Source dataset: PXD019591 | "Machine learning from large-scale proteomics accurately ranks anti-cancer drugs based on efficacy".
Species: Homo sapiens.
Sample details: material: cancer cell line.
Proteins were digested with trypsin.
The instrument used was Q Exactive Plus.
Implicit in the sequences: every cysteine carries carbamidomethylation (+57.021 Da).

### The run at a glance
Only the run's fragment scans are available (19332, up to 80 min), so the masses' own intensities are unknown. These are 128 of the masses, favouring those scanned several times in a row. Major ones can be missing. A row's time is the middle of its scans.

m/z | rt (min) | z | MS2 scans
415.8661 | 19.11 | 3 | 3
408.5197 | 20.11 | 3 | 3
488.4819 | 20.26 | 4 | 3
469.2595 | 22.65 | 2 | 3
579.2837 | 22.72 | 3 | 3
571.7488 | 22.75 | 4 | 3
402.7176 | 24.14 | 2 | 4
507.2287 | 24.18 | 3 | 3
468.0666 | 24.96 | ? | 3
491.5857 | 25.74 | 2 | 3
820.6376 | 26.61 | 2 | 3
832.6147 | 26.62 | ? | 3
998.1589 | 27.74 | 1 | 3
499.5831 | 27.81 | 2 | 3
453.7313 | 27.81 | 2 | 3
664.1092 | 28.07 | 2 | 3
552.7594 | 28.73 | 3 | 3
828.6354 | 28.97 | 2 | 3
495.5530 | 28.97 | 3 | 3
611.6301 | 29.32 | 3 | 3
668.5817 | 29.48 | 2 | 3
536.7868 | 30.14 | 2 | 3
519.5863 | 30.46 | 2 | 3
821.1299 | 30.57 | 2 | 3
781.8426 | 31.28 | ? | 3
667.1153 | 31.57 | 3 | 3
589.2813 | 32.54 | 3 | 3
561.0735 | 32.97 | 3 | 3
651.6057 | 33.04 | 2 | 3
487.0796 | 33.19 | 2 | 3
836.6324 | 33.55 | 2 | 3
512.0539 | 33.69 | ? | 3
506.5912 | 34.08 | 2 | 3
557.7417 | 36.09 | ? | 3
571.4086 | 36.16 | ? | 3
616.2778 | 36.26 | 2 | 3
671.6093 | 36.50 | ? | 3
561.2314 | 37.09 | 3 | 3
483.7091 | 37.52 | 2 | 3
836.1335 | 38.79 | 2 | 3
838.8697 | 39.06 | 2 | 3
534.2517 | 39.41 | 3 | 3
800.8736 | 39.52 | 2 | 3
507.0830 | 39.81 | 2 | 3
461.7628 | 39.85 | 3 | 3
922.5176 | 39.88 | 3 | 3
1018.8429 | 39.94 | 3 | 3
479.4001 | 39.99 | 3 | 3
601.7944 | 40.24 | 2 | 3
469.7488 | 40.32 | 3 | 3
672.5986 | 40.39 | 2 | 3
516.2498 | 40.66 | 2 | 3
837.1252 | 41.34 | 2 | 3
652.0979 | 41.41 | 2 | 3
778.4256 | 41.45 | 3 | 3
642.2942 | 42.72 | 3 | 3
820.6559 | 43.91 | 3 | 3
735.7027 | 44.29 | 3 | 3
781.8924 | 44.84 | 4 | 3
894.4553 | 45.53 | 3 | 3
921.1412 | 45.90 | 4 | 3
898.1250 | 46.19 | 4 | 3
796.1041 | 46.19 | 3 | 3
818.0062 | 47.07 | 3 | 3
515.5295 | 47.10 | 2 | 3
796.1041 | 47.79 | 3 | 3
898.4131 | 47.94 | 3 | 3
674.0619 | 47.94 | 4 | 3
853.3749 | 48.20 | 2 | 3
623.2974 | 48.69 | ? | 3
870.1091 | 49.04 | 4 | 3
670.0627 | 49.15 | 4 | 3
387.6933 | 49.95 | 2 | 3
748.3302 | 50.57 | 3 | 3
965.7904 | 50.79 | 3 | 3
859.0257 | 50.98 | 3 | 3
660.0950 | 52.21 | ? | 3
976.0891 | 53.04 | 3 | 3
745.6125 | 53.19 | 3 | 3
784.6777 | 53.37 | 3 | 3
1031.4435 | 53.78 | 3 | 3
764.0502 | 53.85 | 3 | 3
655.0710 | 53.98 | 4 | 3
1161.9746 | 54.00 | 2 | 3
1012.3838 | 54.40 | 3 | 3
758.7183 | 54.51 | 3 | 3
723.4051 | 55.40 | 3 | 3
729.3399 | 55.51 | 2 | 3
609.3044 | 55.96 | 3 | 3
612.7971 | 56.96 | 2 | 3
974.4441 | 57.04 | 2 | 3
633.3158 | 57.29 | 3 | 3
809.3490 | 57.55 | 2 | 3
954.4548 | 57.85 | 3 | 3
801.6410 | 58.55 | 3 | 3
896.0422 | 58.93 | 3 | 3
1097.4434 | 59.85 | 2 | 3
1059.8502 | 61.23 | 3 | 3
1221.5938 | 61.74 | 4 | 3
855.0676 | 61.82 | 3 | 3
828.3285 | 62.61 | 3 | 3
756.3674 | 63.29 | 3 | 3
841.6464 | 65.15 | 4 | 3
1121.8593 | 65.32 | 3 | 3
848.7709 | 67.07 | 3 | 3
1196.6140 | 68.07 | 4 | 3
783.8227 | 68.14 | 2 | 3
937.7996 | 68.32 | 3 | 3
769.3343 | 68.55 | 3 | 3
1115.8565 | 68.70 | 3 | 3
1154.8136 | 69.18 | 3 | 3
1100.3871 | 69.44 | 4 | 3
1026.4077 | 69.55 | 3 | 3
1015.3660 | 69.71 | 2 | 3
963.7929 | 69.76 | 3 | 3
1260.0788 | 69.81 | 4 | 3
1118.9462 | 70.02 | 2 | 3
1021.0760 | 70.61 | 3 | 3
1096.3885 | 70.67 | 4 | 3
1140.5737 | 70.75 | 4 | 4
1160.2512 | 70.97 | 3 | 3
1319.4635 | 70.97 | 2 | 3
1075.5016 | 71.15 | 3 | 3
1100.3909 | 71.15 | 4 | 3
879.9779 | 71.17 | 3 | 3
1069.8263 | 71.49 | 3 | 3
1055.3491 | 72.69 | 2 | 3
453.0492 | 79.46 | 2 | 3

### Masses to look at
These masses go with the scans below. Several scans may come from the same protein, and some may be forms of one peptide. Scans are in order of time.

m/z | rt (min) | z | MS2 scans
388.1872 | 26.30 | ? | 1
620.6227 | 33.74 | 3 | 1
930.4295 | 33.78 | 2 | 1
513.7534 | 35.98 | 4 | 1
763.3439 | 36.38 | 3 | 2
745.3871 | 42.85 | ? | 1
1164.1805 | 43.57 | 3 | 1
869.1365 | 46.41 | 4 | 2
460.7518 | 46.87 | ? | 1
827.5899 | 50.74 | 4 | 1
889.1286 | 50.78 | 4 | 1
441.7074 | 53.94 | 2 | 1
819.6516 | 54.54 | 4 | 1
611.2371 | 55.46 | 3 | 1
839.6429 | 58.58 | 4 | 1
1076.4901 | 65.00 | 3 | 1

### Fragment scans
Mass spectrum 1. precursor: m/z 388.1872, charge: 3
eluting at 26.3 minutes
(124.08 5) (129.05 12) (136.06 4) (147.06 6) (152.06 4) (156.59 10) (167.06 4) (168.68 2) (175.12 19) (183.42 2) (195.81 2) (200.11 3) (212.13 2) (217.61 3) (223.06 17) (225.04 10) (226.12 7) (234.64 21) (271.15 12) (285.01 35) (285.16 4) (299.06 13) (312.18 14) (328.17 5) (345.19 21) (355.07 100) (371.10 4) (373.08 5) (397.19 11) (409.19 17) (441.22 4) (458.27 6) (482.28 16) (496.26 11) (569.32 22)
Peptide candidates:
1) SGKS(+79.97)GPTRHR, about even
2) S(+79.97)GKSGPTRHR, less likely
These differ only in where the modification sits.
Source protein: Ankyrin repeat domain-containing protein 6 (ANKRD6, Q9Y2G4)
Marked peaks for the first candidate: y2++ at 156.59 | y1 at 175.12 | y4++ at 285.16 | y2 at 312.18 | y4 at 569.32

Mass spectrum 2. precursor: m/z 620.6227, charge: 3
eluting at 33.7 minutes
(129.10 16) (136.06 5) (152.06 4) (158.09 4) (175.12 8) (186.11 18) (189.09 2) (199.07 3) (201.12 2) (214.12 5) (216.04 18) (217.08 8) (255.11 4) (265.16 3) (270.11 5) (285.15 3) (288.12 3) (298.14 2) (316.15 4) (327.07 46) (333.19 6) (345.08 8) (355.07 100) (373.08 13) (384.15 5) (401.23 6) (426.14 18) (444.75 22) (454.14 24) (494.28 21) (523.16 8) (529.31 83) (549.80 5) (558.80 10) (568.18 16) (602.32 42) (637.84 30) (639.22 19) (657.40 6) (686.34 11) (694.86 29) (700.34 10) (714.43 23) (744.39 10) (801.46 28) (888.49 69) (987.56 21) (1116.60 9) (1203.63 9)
Peptide candidates:
1) EY(+79.97)VNASEVSSGKPVSAR, almost certain
Source protein: Zinc finger protein 185 (ZNF185, O15231)
Marked peaks: y1-NH3 at 158.09 | y1 at 175.12 | SE-CO internal at 189.09 | SE-H2O internal at 199.07 | VN internal at 214.12 | Imm-Y(ph) at 216.04 | SE internal at 217.08 | y5++ at 265.16 | ASE-H2O internal at 270.11 | VNA internal at 285.15 | ASE internal at 288.12 | SEV-H2O internal at 298.14 | SEV internal at 316.15 | y3 at 333.19 | a2 at 345.08 | b2-H2O at 355.07 | b2 at 373.08 | y8++ at 401.23 | y9++ at 444.75 | b3-H2O at 454.14 | y10++ at 494.28 | y5 at 529.31 | y11-H2O++ at 549.80 | y11++ at 558.80 | b4-H2O at 568.18 | y12++ at 602.32 | y13++ at 637.84 | b5-H2O at 639.22 | y6 at 657.40 | y14-NH3++ at 686.34 | y14++ at 694.86 | y7 at 714.43 | y15++ at 744.39 | y8 at 801.46 | y9 at 888.49 | y10 at 987.56 | y11 at 1116.60 | y12 at 1203.63

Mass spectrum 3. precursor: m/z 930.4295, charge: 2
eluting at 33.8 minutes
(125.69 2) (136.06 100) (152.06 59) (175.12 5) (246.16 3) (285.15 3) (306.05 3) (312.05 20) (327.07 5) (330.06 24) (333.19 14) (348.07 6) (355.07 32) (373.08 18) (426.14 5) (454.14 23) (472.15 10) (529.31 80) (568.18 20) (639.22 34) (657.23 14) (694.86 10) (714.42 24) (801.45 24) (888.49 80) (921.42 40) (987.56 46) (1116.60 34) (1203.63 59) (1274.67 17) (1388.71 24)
Same neutral mass as scan 2, at another charge and at about the same time. Shared peaks include scan 2's y5, y7, y8, y9, y10, y11, y12 and y14++.
Peptide candidates:
1) EY(+79.97)VNASEVSSGKPVSAR, almost certain
Source protein: Zinc finger protein 185 (ZNF185, O15231)
Marked peaks: y1 at 175.12 | y2 at 246.16 | VNA internal at 285.15 | y3 at 333.19 | b2-H2O at 355.07 | b2 at 373.08 | b3-H2O at 454.14 | b3 at 472.15 | y5 at 529.31 | b4-H2O at 568.18 | b5-H2O at 639.22 | b5 at 657.23 | y14++ at 694.86 | y7 at 714.42 | y8 at 801.45 | y9 at 888.49 | prec-H2O++ at 921.42 | y10 at 987.56 | y11 at 1116.60 | y12 at 1203.63 | y13 at 1274.67 | y14 at 1388.71

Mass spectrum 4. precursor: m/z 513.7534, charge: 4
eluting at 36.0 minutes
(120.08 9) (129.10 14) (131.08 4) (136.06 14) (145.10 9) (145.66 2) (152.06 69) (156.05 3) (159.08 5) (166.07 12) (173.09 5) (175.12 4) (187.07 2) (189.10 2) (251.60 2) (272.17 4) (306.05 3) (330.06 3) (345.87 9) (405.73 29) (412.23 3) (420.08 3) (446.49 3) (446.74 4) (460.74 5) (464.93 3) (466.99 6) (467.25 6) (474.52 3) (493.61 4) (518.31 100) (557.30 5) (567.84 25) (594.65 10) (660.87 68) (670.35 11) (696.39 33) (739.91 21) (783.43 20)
Peptide candidates:
1) ATS(+79.97)FSSAGEVPKPRPPSTR, highly likely
2) ATSFS(+79.97)SAGEVPKPRPPSTR, less likely
3) AT(+79.97)SFSSAGEVPKPRPPSTR, less likely
These differ only in where the modification sits.
Source protein: Zinc finger protein 185 (ZNF185, O15231)
Marked peaks for the first candidate: Imm-F at 120.08 | SA-CO internal at 131.08 | a2 at 145.10 | SA internal at 159.08 | b2 at 173.09 | y1 at 175.12 | GE internal at 187.07 | y9+++ at 345.87 | y7++ at 405.73 | y14+++ at 493.61 | y9++ at 518.31 | y10++ at 567.84 | y12++ at 660.87 | y13++ at 696.39 | y14++ at 739.91 | y15++ at 783.43

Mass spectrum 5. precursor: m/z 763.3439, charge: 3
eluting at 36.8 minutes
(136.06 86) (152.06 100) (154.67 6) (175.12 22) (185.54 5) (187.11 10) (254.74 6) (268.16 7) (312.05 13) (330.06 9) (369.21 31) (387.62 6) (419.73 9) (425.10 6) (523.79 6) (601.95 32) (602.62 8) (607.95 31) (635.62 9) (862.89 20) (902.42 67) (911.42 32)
Peptide candidates:
1) VSVT(+79.97)PPEESQNSDTPPRPDR, more likely than not
2) VS(+79.97)VTPPEESQNSDTPPRPDR, less likely
These differ only in where the modification sits.
Source protein: Tyrosine-protein phosphatase non-receptor type 12 (PTPN12, Q05209), if the peptide is right
Marked peaks for the first candidate: y1 at 175.12 | b2 at 187.11 | b3-H2O at 268.16 | y6++ at 369.21 | y7++ at 419.73 | y15++ at 862.89 | b17-H3PO4++ at 902.42 | y16++ at 911.42

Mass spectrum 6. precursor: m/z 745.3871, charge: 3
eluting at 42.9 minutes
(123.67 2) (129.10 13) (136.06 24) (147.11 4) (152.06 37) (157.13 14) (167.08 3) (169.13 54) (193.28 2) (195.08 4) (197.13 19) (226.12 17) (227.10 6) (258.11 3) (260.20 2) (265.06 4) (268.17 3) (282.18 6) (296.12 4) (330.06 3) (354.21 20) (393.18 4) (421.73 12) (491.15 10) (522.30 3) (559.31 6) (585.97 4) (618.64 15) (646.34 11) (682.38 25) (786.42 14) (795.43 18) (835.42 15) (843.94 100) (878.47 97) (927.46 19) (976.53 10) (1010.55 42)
Peptide candidates:
1) LAPVPS(+79.97)PEPQKPAPVSPESVK, almost certain
Source protein: Chromosome alignment-maintaining phosphoprotein 1 (CHAMP1, Q96JM3)
Marked peaks: y1-H2O at 129.10 | y1 at 147.11 | a2 at 157.13 | PV-CO internal at 169.13 | PV internal at 197.13 | PQ internal at 226.12 | PE internal at 227.10 | PS(+79.97) internal at 265.06 | APV internal at 268.17 | b3 at 282.18 | PQK internal at 354.21 | y8++ at 421.73 | PS(+79.97)PE internal at 491.15 | PQKPA internal at 522.30 | y5 at 559.31 | y6 at 646.34 | y13++ at 682.38 | y15-H2O++ at 786.42 | y15++ at 795.43 | y17-H3PO4++ at 878.47 | y17++ at 927.46 | y19-H3PO4++ at 976.53 | y10 at 1010.55

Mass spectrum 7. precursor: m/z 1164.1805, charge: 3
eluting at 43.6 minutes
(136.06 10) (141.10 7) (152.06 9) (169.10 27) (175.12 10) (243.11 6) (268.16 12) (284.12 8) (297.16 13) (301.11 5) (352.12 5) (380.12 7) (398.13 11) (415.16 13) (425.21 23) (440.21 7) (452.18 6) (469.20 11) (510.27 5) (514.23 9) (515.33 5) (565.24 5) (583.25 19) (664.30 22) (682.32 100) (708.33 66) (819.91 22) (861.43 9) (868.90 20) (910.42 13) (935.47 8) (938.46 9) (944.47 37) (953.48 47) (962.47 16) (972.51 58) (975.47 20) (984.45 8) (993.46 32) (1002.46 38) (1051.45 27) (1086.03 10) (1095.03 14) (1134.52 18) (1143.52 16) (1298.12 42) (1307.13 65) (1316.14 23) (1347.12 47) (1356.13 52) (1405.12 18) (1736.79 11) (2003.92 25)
Peptide candidates:
1) GGQGDPAVPAQQPADPST(+79.97)PERQSS(+79.97)PSGSEQLVR, more likely than not
2) GGQGDPAVPAQQPADPST(+79.97)PERQS(+79.97)SPSGSEQLVR, less likely
These differ only in where the modification sits.
Source protein: Zinc finger protein 185 (ZNF185, O15231)
Marked peaks for the first candidate: PA-CO internal at 141.10 | PA internal at 169.10 | y1 at 175.12 | b3 at 243.11 | PAV internal at 268.16 | DPA internal at 284.12 | PAQ internal at 297.16 | QGD internal at 301.11 | b5-NH3 at 398.13 | b5 at 415.16 | PAQQ internal at 425.21 | y4 at 515.33 | b7-H2O at 565.24 | b7 at 583.25 | b8-H2O at 664.30 | b8 at 682.32 | y15-H3PO4++ at 819.91 | y15++ at 868.90 | y16-H3PO4++ at 910.42 | y9 at 972.51 | y18-H3PO4++ at 1002.46 | y18++ at 1051.45 | y25-H3PO4++ at 1356.13 | y25++ at 1405.12 | y15 at 1736.79 | y18-H3PO4 at 2003.92

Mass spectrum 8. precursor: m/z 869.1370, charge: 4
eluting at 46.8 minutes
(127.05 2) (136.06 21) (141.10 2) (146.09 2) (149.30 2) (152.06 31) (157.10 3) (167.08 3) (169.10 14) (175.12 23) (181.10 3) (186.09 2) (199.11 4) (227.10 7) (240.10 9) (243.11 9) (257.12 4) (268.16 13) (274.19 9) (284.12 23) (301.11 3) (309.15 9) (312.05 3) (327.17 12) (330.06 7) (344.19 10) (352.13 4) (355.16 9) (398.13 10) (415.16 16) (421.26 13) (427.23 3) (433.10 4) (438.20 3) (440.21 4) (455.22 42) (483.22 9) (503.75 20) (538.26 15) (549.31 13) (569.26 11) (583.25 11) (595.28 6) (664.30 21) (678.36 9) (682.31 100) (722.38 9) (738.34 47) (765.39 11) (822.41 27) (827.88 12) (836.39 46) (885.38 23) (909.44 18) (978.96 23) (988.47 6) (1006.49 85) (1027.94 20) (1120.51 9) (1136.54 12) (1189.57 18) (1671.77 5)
Peptide candidates:
1) GGQGDPAVPTQQPADPSTPEQQNS(+79.97)PSGSEQFVR, almost certain
Source protein: Zinc finger protein 185 (ZNF185, O15231)
Marked peaks: PA-CO internal at 141.10 | PA internal at 169.10 | y1 at 175.12 | PT-H2O internal at 181.10 | GQ internal at 186.09 | PT internal at 199.11 | PE internal at 227.10 | b3 at 243.11 | QQ internal at 257.12 | y2 at 274.19 | DPA internal at 284.12 | QGD internal at 301.11 | PTQ-H2O internal at 309.15 | PTQ internal at 327.17 | PEQ internal at 355.16 | b5-NH3 at 398.13 | b5 at 415.16 | y3 at 421.26 | y8++ at 455.22 | PEQQ internal at 483.22 | y9++ at 503.75 | y10-H3PO4++ at 538.26 | y4 at 549.31 | PADPST internal at 569.26 | b7 at 583.25 | y11-H3PO4++ at 595.28 | b8-H2O at 664.30 | y5 at 678.36 | b8 at 682.31 | y6 at 765.39 | y7 at 822.41 | y15-H3PO4++ at 836.39 | y15++ at 885.38 | y8 at 909.44 | y18-H3PO4++ at 978.96 | y9 at 1006.49 | y18++ at 1027.94 | y21-H3PO4++ at 1120.51 | b12 at 1136.54 | y11-H3PO4 at 1189.57 | y15-H3PO4 at 1671.77

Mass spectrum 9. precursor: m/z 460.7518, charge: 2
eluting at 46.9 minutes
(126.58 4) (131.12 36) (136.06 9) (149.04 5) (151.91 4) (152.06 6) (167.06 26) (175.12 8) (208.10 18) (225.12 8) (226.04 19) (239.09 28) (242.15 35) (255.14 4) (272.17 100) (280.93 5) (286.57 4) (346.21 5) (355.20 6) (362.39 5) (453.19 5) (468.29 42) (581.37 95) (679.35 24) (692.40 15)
Peptide candidates:
1) LQILT(+79.97)PR, almost certain
Source protein: Zinc finger protein 185 (ZNF185, O15231)
Marked peaks: y1 at 175.12 | b2-NH3 at 225.12 | b2 at 242.15 | y2-NH3 at 255.14 | y2 at 272.17 | y3-H3PO4 at 355.20 | y3 at 453.19 | y4-H3PO4 at 468.29 | y5-H3PO4 at 581.37 | y5 at 679.35

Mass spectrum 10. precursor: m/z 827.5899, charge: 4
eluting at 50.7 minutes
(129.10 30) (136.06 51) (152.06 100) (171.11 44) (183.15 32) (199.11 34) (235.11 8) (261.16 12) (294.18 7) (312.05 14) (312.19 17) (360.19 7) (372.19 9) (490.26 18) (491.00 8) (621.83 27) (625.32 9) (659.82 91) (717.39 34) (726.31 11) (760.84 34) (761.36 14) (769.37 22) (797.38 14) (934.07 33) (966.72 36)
Peptide candidates:
1) TPLSFTNPLHS(+79.97)DDS(+79.97)DSDERNSDGAVTQNK, less likely
2) TPLSFT(+79.97)NPLHS(+79.97)DDSDSDERNSDGAVTQNK, less likely
3) TPLSFT(+79.97)NPLHSDDS(+79.97)DSDERNSDGAVTQNK, less likely
4) TPLS(+79.97)FTNPLHS(+79.97)DDSDSDERNSDGAVTQNK, less likely
These differ only in where the modification sits.
Source protein: Tyrosine-protein phosphatase non-receptor type 12 (PTPN12, Q05209), if the peptide is right
Marked peaks for the first candidate: y1-H2O at 129.10 | a2 at 171.11 | b2 at 199.11 | SF internal at 235.11 | y2 at 261.16 | b3-H2O at 294.18 | b3 at 312.19 | y3-NH3 at 372.19 | y4 at 490.26 | y12++ at 659.82 | y7 at 717.39 | y14++ at 760.84

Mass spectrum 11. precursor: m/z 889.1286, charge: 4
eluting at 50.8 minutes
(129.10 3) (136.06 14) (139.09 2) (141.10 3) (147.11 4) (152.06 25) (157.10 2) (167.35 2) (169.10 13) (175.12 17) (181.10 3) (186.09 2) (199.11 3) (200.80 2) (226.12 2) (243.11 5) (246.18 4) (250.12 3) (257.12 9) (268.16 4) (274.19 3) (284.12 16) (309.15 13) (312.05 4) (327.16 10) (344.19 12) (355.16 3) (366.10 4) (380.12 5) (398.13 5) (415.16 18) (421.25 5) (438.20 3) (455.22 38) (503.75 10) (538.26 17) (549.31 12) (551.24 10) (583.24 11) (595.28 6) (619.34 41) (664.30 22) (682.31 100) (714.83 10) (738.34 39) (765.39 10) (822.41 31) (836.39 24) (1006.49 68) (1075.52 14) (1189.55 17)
Peptide candidates:
1) GGQGDPAVPTQQPADPST(+79.97)PEQQNS(+79.97)PSGSEQFVR, about even
2) GGQGDPAVPTQQPADPS(+79.97)TPEQQNS(+79.97)PSGSEQFVR, less likely
3) GGQGDPAVPT(+79.97)QQPADPSTPEQQNS(+79.97)PSGSEQFVR, less likely
These differ only in where the modification sits.
Source protein: Zinc finger protein 185 (ZNF185, O15231)
Marked peaks for the first candidate: PA-CO internal at 141.10 | PA internal at 169.10 | y1 at 175.12 | PT-H2O internal at 181.10 | GQ internal at 186.09 | PT internal at 199.11 | b3 at 243.11 | QQ internal at 257.12 | PAV internal at 268.16 | y2 at 274.19 | DPA internal at 284.12 | PTQ-H2O internal at 309.15 | PTQ internal at 327.16 | PEQ internal at 355.16 | PST(+79.97) internal at 366.10 | b5-NH3 at 398.13 | b5 at 415.16 | y3 at 421.25 | y8++ at 455.22 | y9++ at 503.75 | y10-H3PO4++ at 538.26 | y4 at 549.31 | b7 at 583.24 | y11-H3PO4++ at 595.28 | b8-H2O at 664.30 | b8 at 682.31 | y6 at 765.39 | y7 at 822.41 | y15-H3PO4++ at 836.39 | y9 at 1006.49 | y10-H3PO4 at 1075.52 | y11-H3PO4 at 1189.55

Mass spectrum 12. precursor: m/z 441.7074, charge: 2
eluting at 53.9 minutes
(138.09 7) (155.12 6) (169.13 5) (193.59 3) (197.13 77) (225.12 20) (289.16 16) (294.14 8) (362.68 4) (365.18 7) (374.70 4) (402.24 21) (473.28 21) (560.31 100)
Peptide candidates:
1) (+42.01)-S(+79.97)ISALGGR, almost certain
Source protein: Zinc finger protein 185 (ZNF185, O15231)
Marked peaks: b2-H3PO4 at 225.12 | y3 at 289.16 | y4 at 402.24 | y5 at 473.28 | y6 at 560.31

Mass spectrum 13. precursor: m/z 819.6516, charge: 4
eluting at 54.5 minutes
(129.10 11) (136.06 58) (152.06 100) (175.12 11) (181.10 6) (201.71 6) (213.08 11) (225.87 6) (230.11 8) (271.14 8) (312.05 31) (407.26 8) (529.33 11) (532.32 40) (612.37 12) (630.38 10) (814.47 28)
Peptide candidates:
1) KTVSLTPSPTTQVETPDLVDHDNTS(+79.97)PLFR, about even
2) KTVSLTPSPTTQVET(+79.97)PDLVDHDNTSPLFR, less likely
3) KTVSLTPSPTTQVETPDLVDHDNT(+79.97)SPLFR, less likely
These differ only in where the modification sits.
Source protein: Tyrosine-protein phosphatase non-receptor type 12 (PTPN12, Q05209), if the peptide is right
Marked peaks for the first candidate: y1 at 175.12 | b5 at 529.33 | y4 at 532.32 | b6-H2O at 612.37 | b6 at 630.38 | b8 at 814.47

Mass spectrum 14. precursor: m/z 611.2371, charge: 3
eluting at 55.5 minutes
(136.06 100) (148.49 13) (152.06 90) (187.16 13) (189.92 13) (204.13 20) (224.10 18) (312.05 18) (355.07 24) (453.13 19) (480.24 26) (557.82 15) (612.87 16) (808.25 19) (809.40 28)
Peptide candidates:
1) RESCGS(+79.97)S(+79.97)VLTDFEGK, less likely
2) RES(+79.97)CGS(+79.97)SVLTDFEGK, less likely
3) RES(+79.97)CGSS(+79.97)VLTDFEGK, less likely
These differ only in where the modification sits.
Source protein: Zinc finger protein 185 (ZNF185, O15231), if the peptide is right
Marked peaks for the first candidate: y2 at 204.13 | y4 at 480.24 | y7 at 809.40

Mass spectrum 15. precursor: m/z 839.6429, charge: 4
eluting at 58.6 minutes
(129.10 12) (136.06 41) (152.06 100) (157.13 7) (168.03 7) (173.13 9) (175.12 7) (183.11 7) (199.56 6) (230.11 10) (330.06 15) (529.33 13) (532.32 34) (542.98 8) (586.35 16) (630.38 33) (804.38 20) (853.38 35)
Peptide candidates:
1) KTVSLTPS(+79.97)PTTQVETPDLVDHDNTS(+79.97)PLFR, less likely
2) KTVSLTPSPTTQVET(+79.97)PDLVDHDNTS(+79.97)PLFR, less likely
These differ only in where the modification sits.
Source protein: Tyrosine-protein phosphatase non-receptor type 12 (PTPN12, Q05209), if the peptide is right
Marked peaks for the first candidate: y1 at 175.12 | b5 at 529.33 | y4 at 532.32 | b6 at 630.38 | y14++ at 853.38

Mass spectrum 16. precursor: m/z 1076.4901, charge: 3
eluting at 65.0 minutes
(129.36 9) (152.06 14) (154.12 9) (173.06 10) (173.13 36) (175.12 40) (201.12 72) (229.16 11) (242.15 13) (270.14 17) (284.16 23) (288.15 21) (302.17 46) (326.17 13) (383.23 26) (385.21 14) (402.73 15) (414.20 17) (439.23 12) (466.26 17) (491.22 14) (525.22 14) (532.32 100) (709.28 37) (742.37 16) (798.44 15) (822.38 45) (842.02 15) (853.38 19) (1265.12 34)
Peptide candidates:
1) TVSLTPS(+79.97)PTTQVETPDLVDHDNTS(+79.97)PLFR, less likely
2) TVSLTPSPTTQVET(+79.97)PDLVDHDNTS(+79.97)PLFR, less likely
3) TVSLT(+79.97)PSPTTQVETPDLVDHDNTS(+79.97)PLFR, less likely
These differ only in where the modification sits.
Source protein: Tyrosine-protein phosphatase non-receptor type 12 (PTPN12, Q05209), if the peptide is right
Marked peaks for the first candidate: a2 at 173.13 | y1 at 175.12 | b2 at 201.12 | b3-H2O at 270.14 | SLT-H2O internal at 284.16 | b3 at 288.15 | SLT internal at 302.17 | PDL internal at 326.17 | b4-H2O at 383.23 | y4 at 532.32 | y14++ at 853.38

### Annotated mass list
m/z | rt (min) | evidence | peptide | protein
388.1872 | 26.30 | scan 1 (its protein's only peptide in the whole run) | SGKS(+79.97)GPTRHR (site uncertain) | ANKRD6 (rests on one peptide)
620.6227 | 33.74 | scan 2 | EY(+79.97)VNASEVSSGKPVSAR | ZNF185
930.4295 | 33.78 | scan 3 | EY(+79.97)VNASEVSSGKPVSAR | ZNF185
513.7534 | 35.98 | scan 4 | ATS(+79.97)FSSAGEVPKPRPPSTR (site uncertain) | ZNF185
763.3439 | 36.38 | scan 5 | VSVT(+79.97)PPEESQNSDTPPRPDR (uncertain) | PTPN12, if the peptide is right
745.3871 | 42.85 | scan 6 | LAPVPS(+79.97)PEPQKPAPVSPESVK | CHAMP1
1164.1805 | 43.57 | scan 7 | GGQGDPAVPAQQPADPST(+79.97)PERQSS(+79.97)PSGSEQLVR (site uncertain) | ZNF185
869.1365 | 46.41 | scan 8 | GGQGDPAVPTQQPADPSTPEQQNS(+79.97)PSGSEQFVR | ZNF185
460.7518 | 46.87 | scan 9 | LQILT(+79.97)PR | ZNF185
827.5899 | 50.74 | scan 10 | TPLSFTNPLHS(+79.97)DDS(+79.97)DSDERNSDGAVTQNK (only a guess) | PTPN12, if the peptide is right
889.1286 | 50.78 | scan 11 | GGQGDPAVPTQQPADPST(+79.97)PEQQNS(+79.97)PSGSEQFVR (site uncertain) | ZNF185
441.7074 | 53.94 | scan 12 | (+42.01)-S(+79.97)ISALGGR | ZNF185
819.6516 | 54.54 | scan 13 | KTVSLTPSPTTQVETPDLVDHDNTS(+79.97)PLFR (only a guess) | PTPN12, if the peptide is right
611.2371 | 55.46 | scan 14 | RESCGS(+79.97)S(+79.97)VLTDFEGK (only a guess) | ZNF185, if the peptide is right
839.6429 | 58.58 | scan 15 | KTVSLTPS(+79.97)PTTQVETPDLVDHDNTS(+79.97)PLFR (only a guess) | PTPN12, if the peptide is right
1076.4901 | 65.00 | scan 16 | TVSLTPS(+79.97)PTTQVETPDLVDHDNTS(+79.97)PLFR (only a guess) | PTPN12, if the peptide is right

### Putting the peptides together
- Scans 2, 3, 4, 7, 8, 9, 11 and 12: 6 peptides of Zinc finger protein 185 (ZNF185, O15231). These scans cover residues 2-9, 62-80, 285-291, 430-462, 496-528 and 580-596 of its 689 residues. Scan 14 may belong here too.